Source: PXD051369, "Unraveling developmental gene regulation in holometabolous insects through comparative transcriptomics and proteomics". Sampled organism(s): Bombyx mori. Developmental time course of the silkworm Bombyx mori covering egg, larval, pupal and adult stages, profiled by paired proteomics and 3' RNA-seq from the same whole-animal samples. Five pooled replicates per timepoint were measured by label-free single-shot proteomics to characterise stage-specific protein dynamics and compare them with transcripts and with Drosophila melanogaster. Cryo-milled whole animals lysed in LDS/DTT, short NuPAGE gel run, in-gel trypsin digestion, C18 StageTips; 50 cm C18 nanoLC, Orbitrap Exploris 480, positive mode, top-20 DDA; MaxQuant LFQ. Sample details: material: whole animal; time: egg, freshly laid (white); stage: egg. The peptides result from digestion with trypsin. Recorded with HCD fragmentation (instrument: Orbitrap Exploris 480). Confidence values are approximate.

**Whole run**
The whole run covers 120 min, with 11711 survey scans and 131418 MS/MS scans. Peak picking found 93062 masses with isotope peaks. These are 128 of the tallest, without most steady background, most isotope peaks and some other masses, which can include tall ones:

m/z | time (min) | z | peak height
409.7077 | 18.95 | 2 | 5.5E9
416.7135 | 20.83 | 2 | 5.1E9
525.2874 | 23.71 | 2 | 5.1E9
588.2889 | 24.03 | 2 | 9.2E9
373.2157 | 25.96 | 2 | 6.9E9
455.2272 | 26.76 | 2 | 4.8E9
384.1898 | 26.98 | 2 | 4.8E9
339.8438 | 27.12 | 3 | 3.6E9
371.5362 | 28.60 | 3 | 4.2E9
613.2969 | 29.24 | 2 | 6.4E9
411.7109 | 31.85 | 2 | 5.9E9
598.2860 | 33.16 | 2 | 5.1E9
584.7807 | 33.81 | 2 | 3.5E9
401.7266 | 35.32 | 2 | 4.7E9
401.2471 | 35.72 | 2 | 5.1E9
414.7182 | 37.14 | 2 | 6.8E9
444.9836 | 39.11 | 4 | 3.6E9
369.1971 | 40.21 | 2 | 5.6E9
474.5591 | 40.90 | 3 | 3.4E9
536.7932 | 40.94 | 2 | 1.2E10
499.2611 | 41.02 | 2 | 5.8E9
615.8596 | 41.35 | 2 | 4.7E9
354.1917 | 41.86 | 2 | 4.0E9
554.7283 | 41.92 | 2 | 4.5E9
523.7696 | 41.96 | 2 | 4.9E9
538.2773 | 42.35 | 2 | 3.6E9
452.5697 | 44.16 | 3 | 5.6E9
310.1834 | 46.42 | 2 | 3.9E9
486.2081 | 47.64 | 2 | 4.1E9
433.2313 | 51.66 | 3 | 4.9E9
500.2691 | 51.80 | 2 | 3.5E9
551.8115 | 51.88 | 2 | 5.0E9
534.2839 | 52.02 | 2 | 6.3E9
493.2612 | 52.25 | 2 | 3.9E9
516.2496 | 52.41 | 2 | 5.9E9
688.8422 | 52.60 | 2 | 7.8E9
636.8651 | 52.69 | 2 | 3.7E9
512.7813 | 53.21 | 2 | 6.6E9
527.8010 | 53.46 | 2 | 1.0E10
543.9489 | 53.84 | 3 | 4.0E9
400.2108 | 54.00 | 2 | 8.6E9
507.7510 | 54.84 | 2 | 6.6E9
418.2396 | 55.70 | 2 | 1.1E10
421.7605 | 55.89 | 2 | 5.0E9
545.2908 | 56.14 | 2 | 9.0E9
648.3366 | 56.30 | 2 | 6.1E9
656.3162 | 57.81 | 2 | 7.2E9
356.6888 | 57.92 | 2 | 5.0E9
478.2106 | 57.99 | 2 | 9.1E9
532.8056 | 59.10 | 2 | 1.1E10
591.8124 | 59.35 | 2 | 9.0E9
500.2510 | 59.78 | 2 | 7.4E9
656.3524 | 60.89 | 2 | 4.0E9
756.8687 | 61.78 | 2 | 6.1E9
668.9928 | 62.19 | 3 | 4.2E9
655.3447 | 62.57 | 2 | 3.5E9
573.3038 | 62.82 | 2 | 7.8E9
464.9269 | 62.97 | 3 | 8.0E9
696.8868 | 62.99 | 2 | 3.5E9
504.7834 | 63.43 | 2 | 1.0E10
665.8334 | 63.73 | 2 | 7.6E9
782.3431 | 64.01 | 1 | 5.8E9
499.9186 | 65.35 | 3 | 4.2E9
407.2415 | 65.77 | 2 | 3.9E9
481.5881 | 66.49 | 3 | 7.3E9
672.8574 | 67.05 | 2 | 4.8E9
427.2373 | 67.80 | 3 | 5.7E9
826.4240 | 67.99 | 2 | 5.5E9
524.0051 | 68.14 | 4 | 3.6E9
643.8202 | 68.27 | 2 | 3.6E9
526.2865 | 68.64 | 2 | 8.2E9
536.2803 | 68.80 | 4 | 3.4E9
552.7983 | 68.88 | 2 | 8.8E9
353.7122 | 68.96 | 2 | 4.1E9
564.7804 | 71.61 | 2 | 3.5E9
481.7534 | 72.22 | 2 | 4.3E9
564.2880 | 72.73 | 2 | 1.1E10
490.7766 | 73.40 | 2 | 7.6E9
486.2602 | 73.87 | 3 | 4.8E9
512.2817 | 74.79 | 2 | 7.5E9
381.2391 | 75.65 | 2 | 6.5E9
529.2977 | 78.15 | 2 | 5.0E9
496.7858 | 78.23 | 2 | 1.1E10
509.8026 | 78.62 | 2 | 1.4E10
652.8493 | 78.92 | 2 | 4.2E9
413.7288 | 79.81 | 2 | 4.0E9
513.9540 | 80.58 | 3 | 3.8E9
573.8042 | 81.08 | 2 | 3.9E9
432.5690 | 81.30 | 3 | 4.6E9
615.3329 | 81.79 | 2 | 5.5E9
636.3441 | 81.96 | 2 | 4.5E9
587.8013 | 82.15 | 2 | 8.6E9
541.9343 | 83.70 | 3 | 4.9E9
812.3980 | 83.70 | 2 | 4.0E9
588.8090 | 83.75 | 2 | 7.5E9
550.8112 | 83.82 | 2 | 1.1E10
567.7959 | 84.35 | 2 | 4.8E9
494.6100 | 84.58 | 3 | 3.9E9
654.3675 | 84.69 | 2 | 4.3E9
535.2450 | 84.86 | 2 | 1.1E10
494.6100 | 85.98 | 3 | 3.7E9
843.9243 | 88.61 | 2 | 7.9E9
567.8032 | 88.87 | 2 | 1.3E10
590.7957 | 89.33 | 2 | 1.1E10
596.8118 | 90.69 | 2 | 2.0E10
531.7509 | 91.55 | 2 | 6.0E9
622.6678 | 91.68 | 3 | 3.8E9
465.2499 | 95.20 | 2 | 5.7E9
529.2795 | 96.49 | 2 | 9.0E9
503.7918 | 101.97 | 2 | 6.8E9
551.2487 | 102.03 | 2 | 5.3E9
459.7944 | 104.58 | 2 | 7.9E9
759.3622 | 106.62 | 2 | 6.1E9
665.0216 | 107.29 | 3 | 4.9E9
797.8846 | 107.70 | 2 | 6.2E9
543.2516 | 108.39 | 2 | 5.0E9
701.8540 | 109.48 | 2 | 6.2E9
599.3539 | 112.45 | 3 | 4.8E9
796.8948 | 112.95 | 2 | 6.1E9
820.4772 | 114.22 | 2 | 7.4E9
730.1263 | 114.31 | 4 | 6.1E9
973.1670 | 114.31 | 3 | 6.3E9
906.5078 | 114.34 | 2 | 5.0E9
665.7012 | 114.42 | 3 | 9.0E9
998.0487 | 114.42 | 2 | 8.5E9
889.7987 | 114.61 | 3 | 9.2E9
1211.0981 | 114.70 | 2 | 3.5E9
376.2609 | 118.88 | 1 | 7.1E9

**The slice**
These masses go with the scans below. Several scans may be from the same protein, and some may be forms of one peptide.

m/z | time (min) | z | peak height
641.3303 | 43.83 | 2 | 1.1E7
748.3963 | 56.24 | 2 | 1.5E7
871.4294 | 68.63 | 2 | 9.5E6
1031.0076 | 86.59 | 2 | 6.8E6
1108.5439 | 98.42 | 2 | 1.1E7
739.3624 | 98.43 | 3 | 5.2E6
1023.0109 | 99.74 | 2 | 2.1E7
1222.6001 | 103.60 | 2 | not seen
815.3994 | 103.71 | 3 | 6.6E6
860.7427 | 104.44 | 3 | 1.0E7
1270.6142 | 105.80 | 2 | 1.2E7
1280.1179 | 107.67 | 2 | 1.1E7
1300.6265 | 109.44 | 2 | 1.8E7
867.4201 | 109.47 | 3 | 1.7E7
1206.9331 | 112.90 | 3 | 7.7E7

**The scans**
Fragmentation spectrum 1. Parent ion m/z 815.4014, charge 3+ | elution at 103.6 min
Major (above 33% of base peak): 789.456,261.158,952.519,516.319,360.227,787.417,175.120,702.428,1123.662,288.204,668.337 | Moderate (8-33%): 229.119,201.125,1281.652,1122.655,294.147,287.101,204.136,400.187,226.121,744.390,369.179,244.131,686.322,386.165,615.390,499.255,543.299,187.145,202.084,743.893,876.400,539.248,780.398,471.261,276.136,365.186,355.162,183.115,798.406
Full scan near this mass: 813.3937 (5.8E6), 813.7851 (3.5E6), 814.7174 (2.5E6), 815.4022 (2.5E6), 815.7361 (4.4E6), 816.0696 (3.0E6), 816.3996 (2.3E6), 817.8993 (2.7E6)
Assignments: a2 at 201.125 | SN internal at 202.084 | b2 at 229.119 | y2-NH3 at 244.131 | y2 at 261.158 | DGN internal at 287.101 | y3 at 360.227 | b4 at 400.187 | a5 at 471.261 | b5 at 499.255 | y5 at 516.319 | b6-NH3 at 539.248 | y6 at 615.390 | b7-NH3 at 686.322 | y7 at 702.428 | y8 at 789.456 | y9 at 952.519 | y12 at 1281.652
Rank 1: IDGNVGFMDTLSNQYSSVGVVNK (very strong, 99%)
Source protein: Vitellogenin (VG, Q27309)

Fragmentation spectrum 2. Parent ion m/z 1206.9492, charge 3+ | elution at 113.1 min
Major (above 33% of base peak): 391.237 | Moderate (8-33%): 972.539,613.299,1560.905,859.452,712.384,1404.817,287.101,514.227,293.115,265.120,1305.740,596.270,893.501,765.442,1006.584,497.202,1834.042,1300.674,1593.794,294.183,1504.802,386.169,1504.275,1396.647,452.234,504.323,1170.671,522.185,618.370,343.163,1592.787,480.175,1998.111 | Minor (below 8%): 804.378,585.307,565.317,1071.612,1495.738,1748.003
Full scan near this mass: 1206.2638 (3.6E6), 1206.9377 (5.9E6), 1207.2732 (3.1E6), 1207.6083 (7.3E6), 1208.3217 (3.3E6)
Assignments: DGN internal at 287.101 | y2 at 294.183 | b3 at 343.163 | DGNV internal at 386.169 | y3 at 391.237 | b5-NH3 at 497.202 | y4 at 504.323 | b5 at 514.227 | a6 at 585.307 | b6-NH3 at 596.270 | b6 at 613.299 | y5 at 618.370 | y6 at 765.442 | y7 at 893.501 | y8 at 1006.584 | y10 at 1305.740 | y11 at 1404.817 | y13 at 1560.905 | y16 at 1834.042
Rank 1: NIDGNVGFM[+15.9949]DTLSNQYSSVGVVNK[+57.0215]LQFNIPFK (weak, 40%) or none of these (weak, 60%)
Source protein: Vitellogenin (VG, Q27309), if the peptide is right

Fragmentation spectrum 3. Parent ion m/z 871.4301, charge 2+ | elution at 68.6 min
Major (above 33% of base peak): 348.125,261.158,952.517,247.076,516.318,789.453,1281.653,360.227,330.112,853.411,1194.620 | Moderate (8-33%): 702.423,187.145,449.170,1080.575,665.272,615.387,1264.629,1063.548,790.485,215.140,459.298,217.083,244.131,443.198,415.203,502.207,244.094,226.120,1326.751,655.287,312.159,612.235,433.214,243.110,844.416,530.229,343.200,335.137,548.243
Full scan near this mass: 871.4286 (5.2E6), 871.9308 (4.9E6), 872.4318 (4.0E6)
Compared with scan 1, this peptide measures about 702.34 Da lighter. Recurring here: scan 1's y2, y3, y5, y6, y7, y8, y9 and y12.
Assignments: TL-CO internal at 187.145 | TL internal at 215.140 | DT internal at 217.083 | NQ internal at 243.110 | y2-NH3 at 244.131 | b2 at 247.076 | y2 at 261.158 | b3-H2O at 330.112 | y3-NH3 at 343.200 | b3 at 348.125 | y3 at 360.227 | b4-H2O at 443.198 | y4 at 459.298 | y5 at 516.318 | b5-H2O at 530.229 | b5 at 548.243 | y6 at 615.387 | y7 at 702.423 | y8 at 789.453 | y9 at 952.517 | y10-NH3 at 1063.548 | y10 at 1080.575 | y11 at 1194.620 | y12-NH3 at 1264.629 | y12 at 1281.653
Rank 1: MDTLSNQYSSVGVVNK (very strong, 99%)
Source protein: Vitellogenin (VG, Q27309)

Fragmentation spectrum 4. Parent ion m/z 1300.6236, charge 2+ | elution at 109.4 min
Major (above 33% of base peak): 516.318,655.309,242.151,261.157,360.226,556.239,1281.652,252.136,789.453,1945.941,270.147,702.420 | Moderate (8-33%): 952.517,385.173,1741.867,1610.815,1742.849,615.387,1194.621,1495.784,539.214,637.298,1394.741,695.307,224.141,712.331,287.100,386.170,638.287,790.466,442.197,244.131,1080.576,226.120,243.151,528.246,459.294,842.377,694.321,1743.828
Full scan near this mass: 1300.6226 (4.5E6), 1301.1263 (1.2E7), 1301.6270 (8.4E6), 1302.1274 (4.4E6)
Against scan 1, the neutral mass is about 156.05 Da heavier. Shared peaks include scan 1's y2, y3, y5, y6, y7, y8, y9 and y12. Moved by the same mass: that scan's b2 to 385.173 (b3 here), b4 to 556.239 (b5 here), b5 to 655.309 (b6 here).
Assignments: a2 at 242.151 | y2-NH3 at 244.131 | b2-H2O at 252.136 | y2 at 261.157 | b2 at 270.147 | DGN internal at 287.100 | y3 at 360.226 | b3 at 385.173 | DGNV internal at 386.170 | b4 at 442.197 | y4 at 459.294 | y5 at 516.318 | a5 at 528.246 | b5-NH3 at 539.214 | b5 at 556.239 | y6 at 615.387 | b6-H2O at 637.298 | b6-NH3 at 638.287 | b6 at 655.309 | b7-H2O at 694.321 | b7-NH3 at 695.307 | y7 at 702.420 | b7 at 712.331 | y8 at 789.453 | b8-NH3 at 842.377 | y9 at 952.517 | y10 at 1080.576 | y11 at 1194.621 | y12 at 1281.652 | y13 at 1394.741 | y14 at 1495.784 | y15 at 1610.815 | y16 at 1741.867 | y18 at 1945.941
Rank 1: [+42.0106]-NIDGNVGFMDTLSNQYSSVGVVNK (moderate, 75%) or none of these (very weak, 25%)
Source protein: Vitellogenin (VG, Q27309), if the peptide is right

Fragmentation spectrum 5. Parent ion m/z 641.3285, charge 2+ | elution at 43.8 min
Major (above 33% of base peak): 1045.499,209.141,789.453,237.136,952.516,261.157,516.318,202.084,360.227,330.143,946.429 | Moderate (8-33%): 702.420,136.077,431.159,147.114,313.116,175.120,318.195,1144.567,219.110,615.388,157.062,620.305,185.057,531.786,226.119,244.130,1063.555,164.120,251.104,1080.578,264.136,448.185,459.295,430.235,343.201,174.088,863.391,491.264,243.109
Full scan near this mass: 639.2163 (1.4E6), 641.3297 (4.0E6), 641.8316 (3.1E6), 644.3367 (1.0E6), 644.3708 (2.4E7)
Relative to scan 3, this peptide measures about 460.20 Da lighter. Recurring here: that scan's y3, y4, y5, y6, y7, y8, y9 and y10.
Assignments: immonium Y at 136.077 | y1 at 147.114 | a2 at 174.088 | b2-NH3 at 185.057 | b2 at 202.084 | NQ internal at 243.109 | y2-NH3 at 244.130 | YS internal at 251.104 | y2 at 261.157 | b3-NH3 at 313.116 | b3 at 330.143 | y3-NH3 at 343.201 | y3 at 360.227 | y4 at 459.295 | y5 at 516.318 | y10-H2O^2 at 531.786 | y6 at 615.388 | y7 at 702.420 | y8 at 789.453 | y9 at 952.516 | y10-NH3 at 1063.555 | y10 at 1080.578
Rank 1: SNQYSSVGVVNK (very strong, 99%)
Source protein: Vitellogenin (VG, Q27309)

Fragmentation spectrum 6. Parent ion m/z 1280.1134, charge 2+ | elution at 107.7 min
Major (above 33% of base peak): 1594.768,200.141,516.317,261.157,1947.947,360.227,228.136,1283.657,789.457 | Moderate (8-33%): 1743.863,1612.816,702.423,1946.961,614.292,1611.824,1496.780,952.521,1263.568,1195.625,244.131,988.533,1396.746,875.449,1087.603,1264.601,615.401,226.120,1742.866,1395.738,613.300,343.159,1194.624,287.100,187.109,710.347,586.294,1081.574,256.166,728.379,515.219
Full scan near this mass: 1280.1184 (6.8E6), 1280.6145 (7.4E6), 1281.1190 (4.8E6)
Assignments: SV internal at 187.109 | a2 at 200.141 | b2 at 228.136 | y2-NH3 at 244.131 | VGV internal at 256.166 | y2 at 261.157 | DGN internal at 287.100 | b3 at 343.159 | y3 at 360.227 | y5 at 516.317 | b6 at 613.300 | y7 at 702.423 | y8 at 789.457 | y9 at 952.521 | y11 at 1195.625 | y12-H2O at 1264.601 | y13 at 1395.738 | y13 isotope at 1396.746 | y14 at 1496.780 | y15-NH3 at 1594.768 | y15 at 1611.824 | y15 isotope at 1612.816 | y16 at 1742.866 | y16 isotope at 1743.863 | y18 at 1946.961
Rank 1: NIDGNVGFMDTLSN[+0.9840]QYSSVGVVNK (weak, 40%) or NIDGNVGFMDTLSNQ[+0.9840]YSSVGVVNK (weak, 40%) or none of these (very weak, 20%)
The doubt is over which residue is modified.
Source protein: Vitellogenin (VG, Q27309), if the peptide is right

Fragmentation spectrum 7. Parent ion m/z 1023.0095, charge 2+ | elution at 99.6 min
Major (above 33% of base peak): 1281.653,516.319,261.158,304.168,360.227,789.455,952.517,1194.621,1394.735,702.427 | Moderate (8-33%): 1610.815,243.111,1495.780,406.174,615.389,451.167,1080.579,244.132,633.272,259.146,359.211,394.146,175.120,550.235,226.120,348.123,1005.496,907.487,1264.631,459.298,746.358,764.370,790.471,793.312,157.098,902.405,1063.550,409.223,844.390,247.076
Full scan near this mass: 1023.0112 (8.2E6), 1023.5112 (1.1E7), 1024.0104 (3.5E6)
Against scan 3, this peptide measures about 303.16 Da heavier. The peaks in common include scan 3's y5, y6, y7, y8, y9, y10, y11 and y12. Shifted by that mass: that scan's b2 to 550.235 (b5 here).
Assignments: b2 at 157.098 | NQ internal at 243.111 | y2-NH3 at 244.132 | MD internal at 247.076 | y2 at 261.158 | b3 at 304.168 | MDT internal at 348.123 | y3 at 360.227 | FMD internal at 394.146 | NQY internal at 406.174 | GFMD internal at 451.167 | y4 at 459.298 | y5 at 516.319 | b5 at 550.235 | y6 at 615.389 | b6-H2O at 633.272 | y7 at 702.427 | b7-H2O at 746.358 | b7 at 764.370 | y8 at 789.455 | y9 at 952.517 | y10-NH3 at 1063.550 | y10 at 1080.579 | y11 at 1194.621 | y12-NH3 at 1264.631 | y12 at 1281.653 | y13 at 1394.735 | y14 at 1495.780 | y15 at 1610.815
Rank 1: VGFMDTLSNQYSSVGVVNK (very strong, 99%)
Source protein: Vitellogenin (VG, Q27309)

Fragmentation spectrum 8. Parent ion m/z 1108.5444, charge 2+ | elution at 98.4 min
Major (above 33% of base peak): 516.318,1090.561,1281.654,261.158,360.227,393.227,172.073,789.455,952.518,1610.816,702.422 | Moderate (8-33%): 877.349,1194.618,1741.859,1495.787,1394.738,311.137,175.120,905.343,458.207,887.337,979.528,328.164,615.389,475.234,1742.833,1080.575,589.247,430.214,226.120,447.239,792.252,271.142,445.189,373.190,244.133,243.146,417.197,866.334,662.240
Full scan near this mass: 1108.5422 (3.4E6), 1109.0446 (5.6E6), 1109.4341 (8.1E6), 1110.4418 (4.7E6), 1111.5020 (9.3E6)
Relative to scan 7, the neutral mass is about 171.07 Da heavier. Shared peaks include scan 7's y8, y9, y10, y11, y12, y13, y14 and y15. Shifted by that mass: that scan's b2 to 328.164 (b4 here), b3 to 475.234 (b5 here).
Assignments: b2 at 172.073 | a3 at 243.146 | y2-NH3 at 244.133 | y2 at 261.158 | b3 at 271.142 | b4-NH3 at 311.137 | b4 at 328.164 | y3 at 360.227 | a5 at 447.239 | b5-NH3 at 458.207 | b5 at 475.234 | y5 at 516.318 | b6-NH3 at 589.247 | y6 at 615.389 | y7 at 702.422 | y8 at 789.455 | y9 at 952.518 | y10 at 1080.575 | y11 at 1194.618 | y12 at 1281.654 | y13 at 1394.738 | y14 at 1495.787 | y15 at 1610.816 | y16 at 1741.859
Rank 1: GNVGFMDTLSNQYSSVGVVNK (very strong, 99%)
Source protein: Vitellogenin (VG, Q27309)

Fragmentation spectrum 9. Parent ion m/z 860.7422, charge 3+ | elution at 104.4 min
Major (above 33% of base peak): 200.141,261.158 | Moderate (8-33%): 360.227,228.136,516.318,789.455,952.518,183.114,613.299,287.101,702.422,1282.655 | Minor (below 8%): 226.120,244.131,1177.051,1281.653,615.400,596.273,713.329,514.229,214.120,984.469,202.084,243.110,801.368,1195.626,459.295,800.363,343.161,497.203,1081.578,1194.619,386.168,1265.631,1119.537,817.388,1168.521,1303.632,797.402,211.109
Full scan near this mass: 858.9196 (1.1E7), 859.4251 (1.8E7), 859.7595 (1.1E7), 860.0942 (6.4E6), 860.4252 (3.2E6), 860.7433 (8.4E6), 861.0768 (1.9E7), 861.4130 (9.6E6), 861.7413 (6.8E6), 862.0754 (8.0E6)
Against scan 1, the neutral mass is about 136.02 Da heavier. Recurring here: scan 1's y2, y3, y5, y7, y8, y9 and y12.
Assignments: a2 at 200.141 | SN internal at 202.084 | b2-NH3 at 211.109 | NV internal at 214.120 | b2 at 228.136 | NQ internal at 243.110 | y2-NH3 at 244.131 | y2 at 261.158 | DGN internal at 287.101 | b3 at 343.161 | y3 at 360.227 | DGNV internal at 386.168 | y4 at 459.295 | b5-NH3 at 497.203 | b5 at 514.229 | y5 at 516.318 | b6-NH3 at 596.273 | b6 at 613.299 | y7 at 702.422 | y8 at 789.455 | b8-NH3 at 800.363 | b8 at 817.388 | y9 at 952.518 | y18^2 at 984.469 | y21^2 at 1119.537 | y22^2 at 1177.051 | y11 at 1194.619 | y11 isotope at 1195.626 | y12 at 1281.653 | y12 isotope at 1282.655
Rank 1: NIDGNVGFMDTLSNQYSSVGVVNK with a sodium ion in place of a proton (+21.982 Da) (unlocalised) (strong, 90%)
Source protein: Vitellogenin (VG, Q27309)

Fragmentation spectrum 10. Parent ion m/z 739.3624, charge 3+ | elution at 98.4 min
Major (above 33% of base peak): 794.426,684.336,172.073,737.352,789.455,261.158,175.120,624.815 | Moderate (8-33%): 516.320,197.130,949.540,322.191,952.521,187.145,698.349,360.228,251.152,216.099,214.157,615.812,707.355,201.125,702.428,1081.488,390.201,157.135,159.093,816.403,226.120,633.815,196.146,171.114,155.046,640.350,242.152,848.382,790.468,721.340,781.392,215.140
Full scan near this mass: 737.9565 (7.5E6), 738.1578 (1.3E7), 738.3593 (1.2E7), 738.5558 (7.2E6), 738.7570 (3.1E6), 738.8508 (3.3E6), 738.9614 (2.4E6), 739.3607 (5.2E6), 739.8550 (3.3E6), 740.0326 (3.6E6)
The same neutral mass as scan 8, in a different charge state and at about the same time. Shared peaks include scan 8's b2, y2, y3, y5, y7, y8 and y9.
Assignments: b2-NH3 at 155.046 | b2 at 172.073 | y2 at 261.158 | y3 at 360.228 | y5 at 516.320 | y7 at 702.428 | y8 at 789.455 | y9 at 952.521
Rank 1: GNVGFMDTLSNQYSSVGVVNK (strong, 90%)
Source protein: Vitellogenin (VG, Q27309)

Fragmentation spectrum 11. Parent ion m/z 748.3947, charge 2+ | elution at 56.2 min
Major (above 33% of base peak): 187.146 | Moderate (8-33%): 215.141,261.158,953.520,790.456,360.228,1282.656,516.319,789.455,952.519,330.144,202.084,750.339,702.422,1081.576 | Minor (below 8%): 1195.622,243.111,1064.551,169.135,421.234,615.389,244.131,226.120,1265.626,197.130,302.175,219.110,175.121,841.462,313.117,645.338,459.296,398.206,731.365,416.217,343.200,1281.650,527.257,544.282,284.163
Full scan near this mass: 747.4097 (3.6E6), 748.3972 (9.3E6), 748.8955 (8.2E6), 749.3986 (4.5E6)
Relative to scan 5, this peptide measures about 214.13 Da heavier. Recurring here: that scan's y2, y3, y4, y5, y6, y7, y8 and y9. Shifted by that mass: scan 5's b2 to 416.217 (b4 here), b3 to 544.282 (b5 here).
Assignments: a2 at 187.146 | b2-H2O at 197.130 | SN internal at 202.084 | b2 at 215.141 | NQ internal at 243.111 | y2-NH3 at 244.131 | y2 at 261.158 | b3-H2O at 284.163 | b3 at 302.175 | SNQ internal at 330.144 | y3-NH3 at 343.200 | y3 at 360.228 | b4-H2O at 398.206 | b4 at 416.217 | y4 at 459.296 | y5 at 516.319 | b5-NH3 at 527.257 | b5 at 544.282 | y6 at 615.389 | y7 at 702.422 | y8 at 789.455 | y9 at 952.519 | y12 at 1281.650
Rank 1: TLSNQYSSVGVVNK (very strong, 99%)
Source protein: Vitellogenin (VG, Q27309)

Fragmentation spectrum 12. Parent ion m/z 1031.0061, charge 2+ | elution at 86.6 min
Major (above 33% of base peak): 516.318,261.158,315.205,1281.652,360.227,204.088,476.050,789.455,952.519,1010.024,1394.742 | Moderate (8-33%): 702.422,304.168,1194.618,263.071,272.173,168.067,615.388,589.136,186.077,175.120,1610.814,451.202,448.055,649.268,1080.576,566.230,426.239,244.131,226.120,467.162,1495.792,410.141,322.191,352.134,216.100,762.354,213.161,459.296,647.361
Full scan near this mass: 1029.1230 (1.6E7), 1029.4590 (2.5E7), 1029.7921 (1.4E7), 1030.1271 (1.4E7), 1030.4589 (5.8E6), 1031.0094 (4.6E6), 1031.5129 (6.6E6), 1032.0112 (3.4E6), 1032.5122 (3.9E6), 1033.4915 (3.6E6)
Relative to scan 7, the neutral mass is about 15.99 Da heavier. The peaks in common include scan 7's y8, y9, y10, y11, y12, y13, y14 and y15. Moved by the same mass: scan 7's b5 to 566.230.
Assignments: y2-NH3 at 244.131 | y2 at 261.158 | M[+15.9949]D internal at 263.071 | b3 at 304.168 | GFM[+15.9949] internal at 352.134 | y3 at 360.227 | FM[+15.9949]D internal at 410.141 | b4 at 451.202 | y4 at 459.296 | GFM[+15.9949]D internal at 467.162 | y5 at 516.318 | b5 at 566.230 | y6 at 615.388 | b6-H2O at 649.268 | y7 at 702.422 | b7-H2O at 762.354 | y8 at 789.455 | y9 at 952.519 | y10 at 1080.576 | y11 at 1194.618 | y12 at 1281.652 | y13 at 1394.742 | y14 at 1495.792 | y15 at 1610.814
Rank 1: VGFM[+15.9949]DTLSNQYSSVGVVNK (very strong, 99%)
Source protein: Vitellogenin (VG, Q27309)

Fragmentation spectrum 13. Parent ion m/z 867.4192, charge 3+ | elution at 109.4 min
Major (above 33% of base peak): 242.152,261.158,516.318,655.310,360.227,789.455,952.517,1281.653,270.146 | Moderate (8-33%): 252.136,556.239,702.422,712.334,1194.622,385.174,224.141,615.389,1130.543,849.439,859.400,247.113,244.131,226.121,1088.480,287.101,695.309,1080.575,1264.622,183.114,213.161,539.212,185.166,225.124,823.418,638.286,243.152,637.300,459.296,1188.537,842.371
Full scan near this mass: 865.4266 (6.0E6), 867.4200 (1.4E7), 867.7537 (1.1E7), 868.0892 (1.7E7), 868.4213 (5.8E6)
Relative to scan 9, this peptide measures about 20.03 Da heavier. Recurring here: scan 9's y3, y4, y5, y7, y8, y9, y11 and y12.
Assignments: a2 at 242.152 | y2-NH3 at 244.131 | b2-H2O at 252.136 | y2 at 261.158 | b2 at 270.146 | DGN internal at 287.101 | y3 at 360.227 | b3 at 385.174 | y4 at 459.296 | y5 at 516.318 | b5-NH3 at 539.212 | b5 at 556.239 | y6 at 615.389 | b6-H2O at 637.300 | b6-NH3 at 638.286 | b6 at 655.310 | b7-NH3 at 695.309 | y7 at 702.422 | b7 at 712.334 | y8 at 789.455 | b8-NH3 at 842.371 | b8 at 859.400 | y9 at 952.517 | y10 at 1080.575 | y11 at 1194.622 | y12-NH3 at 1264.622 | y12 at 1281.653
Rank 1: [+42.0106]-NIDGNVGFMDTLSNQYSSVGVVNK (moderate, 70%) or none of these (very weak, 30%)
Source protein: Vitellogenin (VG, Q27309), if the peptide is right

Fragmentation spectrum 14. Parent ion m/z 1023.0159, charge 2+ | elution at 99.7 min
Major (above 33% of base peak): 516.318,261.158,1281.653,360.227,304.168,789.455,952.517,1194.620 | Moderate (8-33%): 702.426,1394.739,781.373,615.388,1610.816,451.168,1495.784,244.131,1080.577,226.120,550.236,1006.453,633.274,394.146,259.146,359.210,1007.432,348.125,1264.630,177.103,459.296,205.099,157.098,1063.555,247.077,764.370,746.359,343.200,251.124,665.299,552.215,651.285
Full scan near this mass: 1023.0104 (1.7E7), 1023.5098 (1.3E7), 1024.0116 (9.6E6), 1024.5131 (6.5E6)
Same precursor as scan 7 and at about the same time. The peaks in common include scan 7's y8, y9, y10, y11, y12, y13, y14 and y15.
Assignments: b2 at 157.098 | GF-CO internal at 177.103 | GF internal at 205.099 | y2-NH3 at 244.131 | MD internal at 247.077 | y2 at 261.158 | b3 at 304.168 | y3-NH3 at 343.200 | MDT internal at 348.125 | y3 at 360.227 | FMD internal at 394.146 | GFMD internal at 451.168 | y4 at 459.296 | y5 at 516.318 | b5 at 550.236 | y6 at 615.388 | b6-H2O at 633.274 | b6 at 651.285 | y7 at 702.426 | b7-H2O at 746.359 | b7 at 764.370 | y8 at 789.455 | y9 at 952.517 | y10-NH3 at 1063.555 | y10 at 1080.577 | y11 at 1194.620 | y12-NH3 at 1264.630 | y12 at 1281.653 | y13 at 1394.739 | y14 at 1495.784 | y15 at 1610.816
Rank 1: VGFMDTLSNQYSSVGVVNK (strong, 90%)
Source protein: Vitellogenin (VG, Q27309)

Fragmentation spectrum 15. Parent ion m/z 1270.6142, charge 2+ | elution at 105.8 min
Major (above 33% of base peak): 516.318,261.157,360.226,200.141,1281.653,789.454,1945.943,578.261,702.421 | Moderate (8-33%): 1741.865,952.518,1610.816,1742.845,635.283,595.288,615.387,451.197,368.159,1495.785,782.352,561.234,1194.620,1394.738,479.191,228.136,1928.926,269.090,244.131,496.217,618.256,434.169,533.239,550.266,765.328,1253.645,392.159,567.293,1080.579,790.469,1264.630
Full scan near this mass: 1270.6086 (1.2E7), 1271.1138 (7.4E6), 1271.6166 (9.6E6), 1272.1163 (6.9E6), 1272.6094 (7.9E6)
Compared with scan 9, the neutral mass is about 39.99 Da lighter. Recurring here: scan 9's y2, y3, y5, y7, y8, y9, y11 and y12.
Assignments: a2 at 200.141 | b2 at 228.136 | y2-NH3 at 244.131 | y2 at 261.157 | D[-18.0106]GN internal at 269.090 | y3 at 360.226 | D[-18.0106]GNV internal at 368.159 | b5-NH3 at 479.191 | b5 at 496.217 | y5 at 516.318 | a6 at 567.293 | b6-NH3 at 578.261 | b6 at 595.288 | y6 at 615.387 | b7-NH3 at 635.283 | y7 at 702.421 | b8-NH3 at 782.352 | y8 at 789.454 | y9 at 952.518 | y10 at 1080.579 | y11 at 1194.620 | y12-NH3 at 1264.630 | y12 at 1281.653 | y13 at 1394.738 | y14 at 1495.785 | y15 at 1610.816 | y16 at 1741.865 | y18-NH3 at 1928.926 | y18 at 1945.943
Rank 1: NID[-18.0106]GNVGFMDTLSNQYSSVGVVNK (strong, 85%) or none of these (very weak, 15%)
Source protein: Vitellogenin (VG, Q27309)

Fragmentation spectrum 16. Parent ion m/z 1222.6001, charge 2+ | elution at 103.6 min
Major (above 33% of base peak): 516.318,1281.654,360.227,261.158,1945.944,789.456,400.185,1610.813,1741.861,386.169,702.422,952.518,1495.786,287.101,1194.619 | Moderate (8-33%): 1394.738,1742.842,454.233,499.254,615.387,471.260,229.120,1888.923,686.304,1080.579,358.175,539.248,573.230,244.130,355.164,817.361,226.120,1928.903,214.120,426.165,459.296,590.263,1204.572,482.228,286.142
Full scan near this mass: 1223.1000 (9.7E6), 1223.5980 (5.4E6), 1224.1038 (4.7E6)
The same neutral mass as scan 1, at another charge and at about the same time. Recurring here: that scan's y2, y3, y5, y6, y7, y8, y9 and y12.
Assignments: NV internal at 214.120 | b2 at 229.120 | y2-NH3 at 244.130 | y2 at 261.158 | b3 at 286.142 | DGN internal at 287.101 | y3 at 360.227 | DGNV internal at 386.169 | b4 at 400.185 | y4 at 459.296 | a5 at 471.260 | b5-NH3 at 482.228 | b5 at 499.254 | y5 at 516.318 | b6-NH3 at 539.248 | y6 at 615.387 | y7 at 702.422 | y8 at 789.456 | b8-NH3 at 817.361 | y9 at 952.518 | y10 at 1080.579 | y11 at 1194.619 | y12 at 1281.654 | y13 at 1394.738 | y14 at 1495.786 | y15 at 1610.813 | y16 at 1741.861 | y17 at 1888.923 | y18 at 1945.944
Rank 1: IDGNVGFMDTLSNQYSSVGVVNK (very strong, 99%)
Source protein: Vitellogenin (VG, Q27309)

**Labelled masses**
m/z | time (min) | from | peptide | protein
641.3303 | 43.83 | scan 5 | SNQYSSVGVVNK | VG
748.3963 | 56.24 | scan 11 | TLSNQYSSVGVVNK | VG
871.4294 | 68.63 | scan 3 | MDTLSNQYSSVGVVNK | VG
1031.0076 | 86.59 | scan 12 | VGFM[+15.9949]DTLSNQYSSVGVVNK | VG
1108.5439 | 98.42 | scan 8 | GNVGFMDTLSNQYSSVGVVNK | VG
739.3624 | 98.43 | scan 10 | GNVGFMDTLSNQYSSVGVVNK | VG
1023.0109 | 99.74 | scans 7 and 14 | VGFMDTLSNQYSSVGVVNK | VG
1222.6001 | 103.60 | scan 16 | IDGNVGFMDTLSNQYSSVGVVNK | VG
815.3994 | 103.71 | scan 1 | IDGNVGFMDTLSNQYSSVGVVNK | VG
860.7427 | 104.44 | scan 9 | NIDGNVGFMDTLSNQYSSVGVVNK with a sodium ion in place of a proton (+21.982 Da); the site is not settled | VG
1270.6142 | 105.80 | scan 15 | NID[-18.0106]GNVGFMDTLSNQYSSVGVVNK | VG
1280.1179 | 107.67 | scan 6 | NIDGNVGFMDTLSN[+0.9840]QYSSVGVVNK (only a guess) | VG, if the peptide is right
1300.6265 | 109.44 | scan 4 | [+42.0106]-NIDGNVGFMDTLSNQYSSVGVVNK (uncertain) | VG, if the peptide is right
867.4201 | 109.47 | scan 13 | [+42.0106]-NIDGNVGFMDTLSNQYSSVGVVNK (uncertain) | VG, if the peptide is right
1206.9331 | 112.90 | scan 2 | NIDGNVGFM[+15.9949]DTLSNQYSSVGVVNK[+57.0215]LQFNIPFK (only a guess) | VG, if the peptide is right

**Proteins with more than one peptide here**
- Scans 1, 3, 5, 7, 8, 9, 10, 11, 12, 14, 15 and 16: 7 peptides of Vitellogenin (VG, Q27309). These scans cover residues 988-1011 of its 1782 residues. Scans 2, 4, 6 and 13 may belong here too.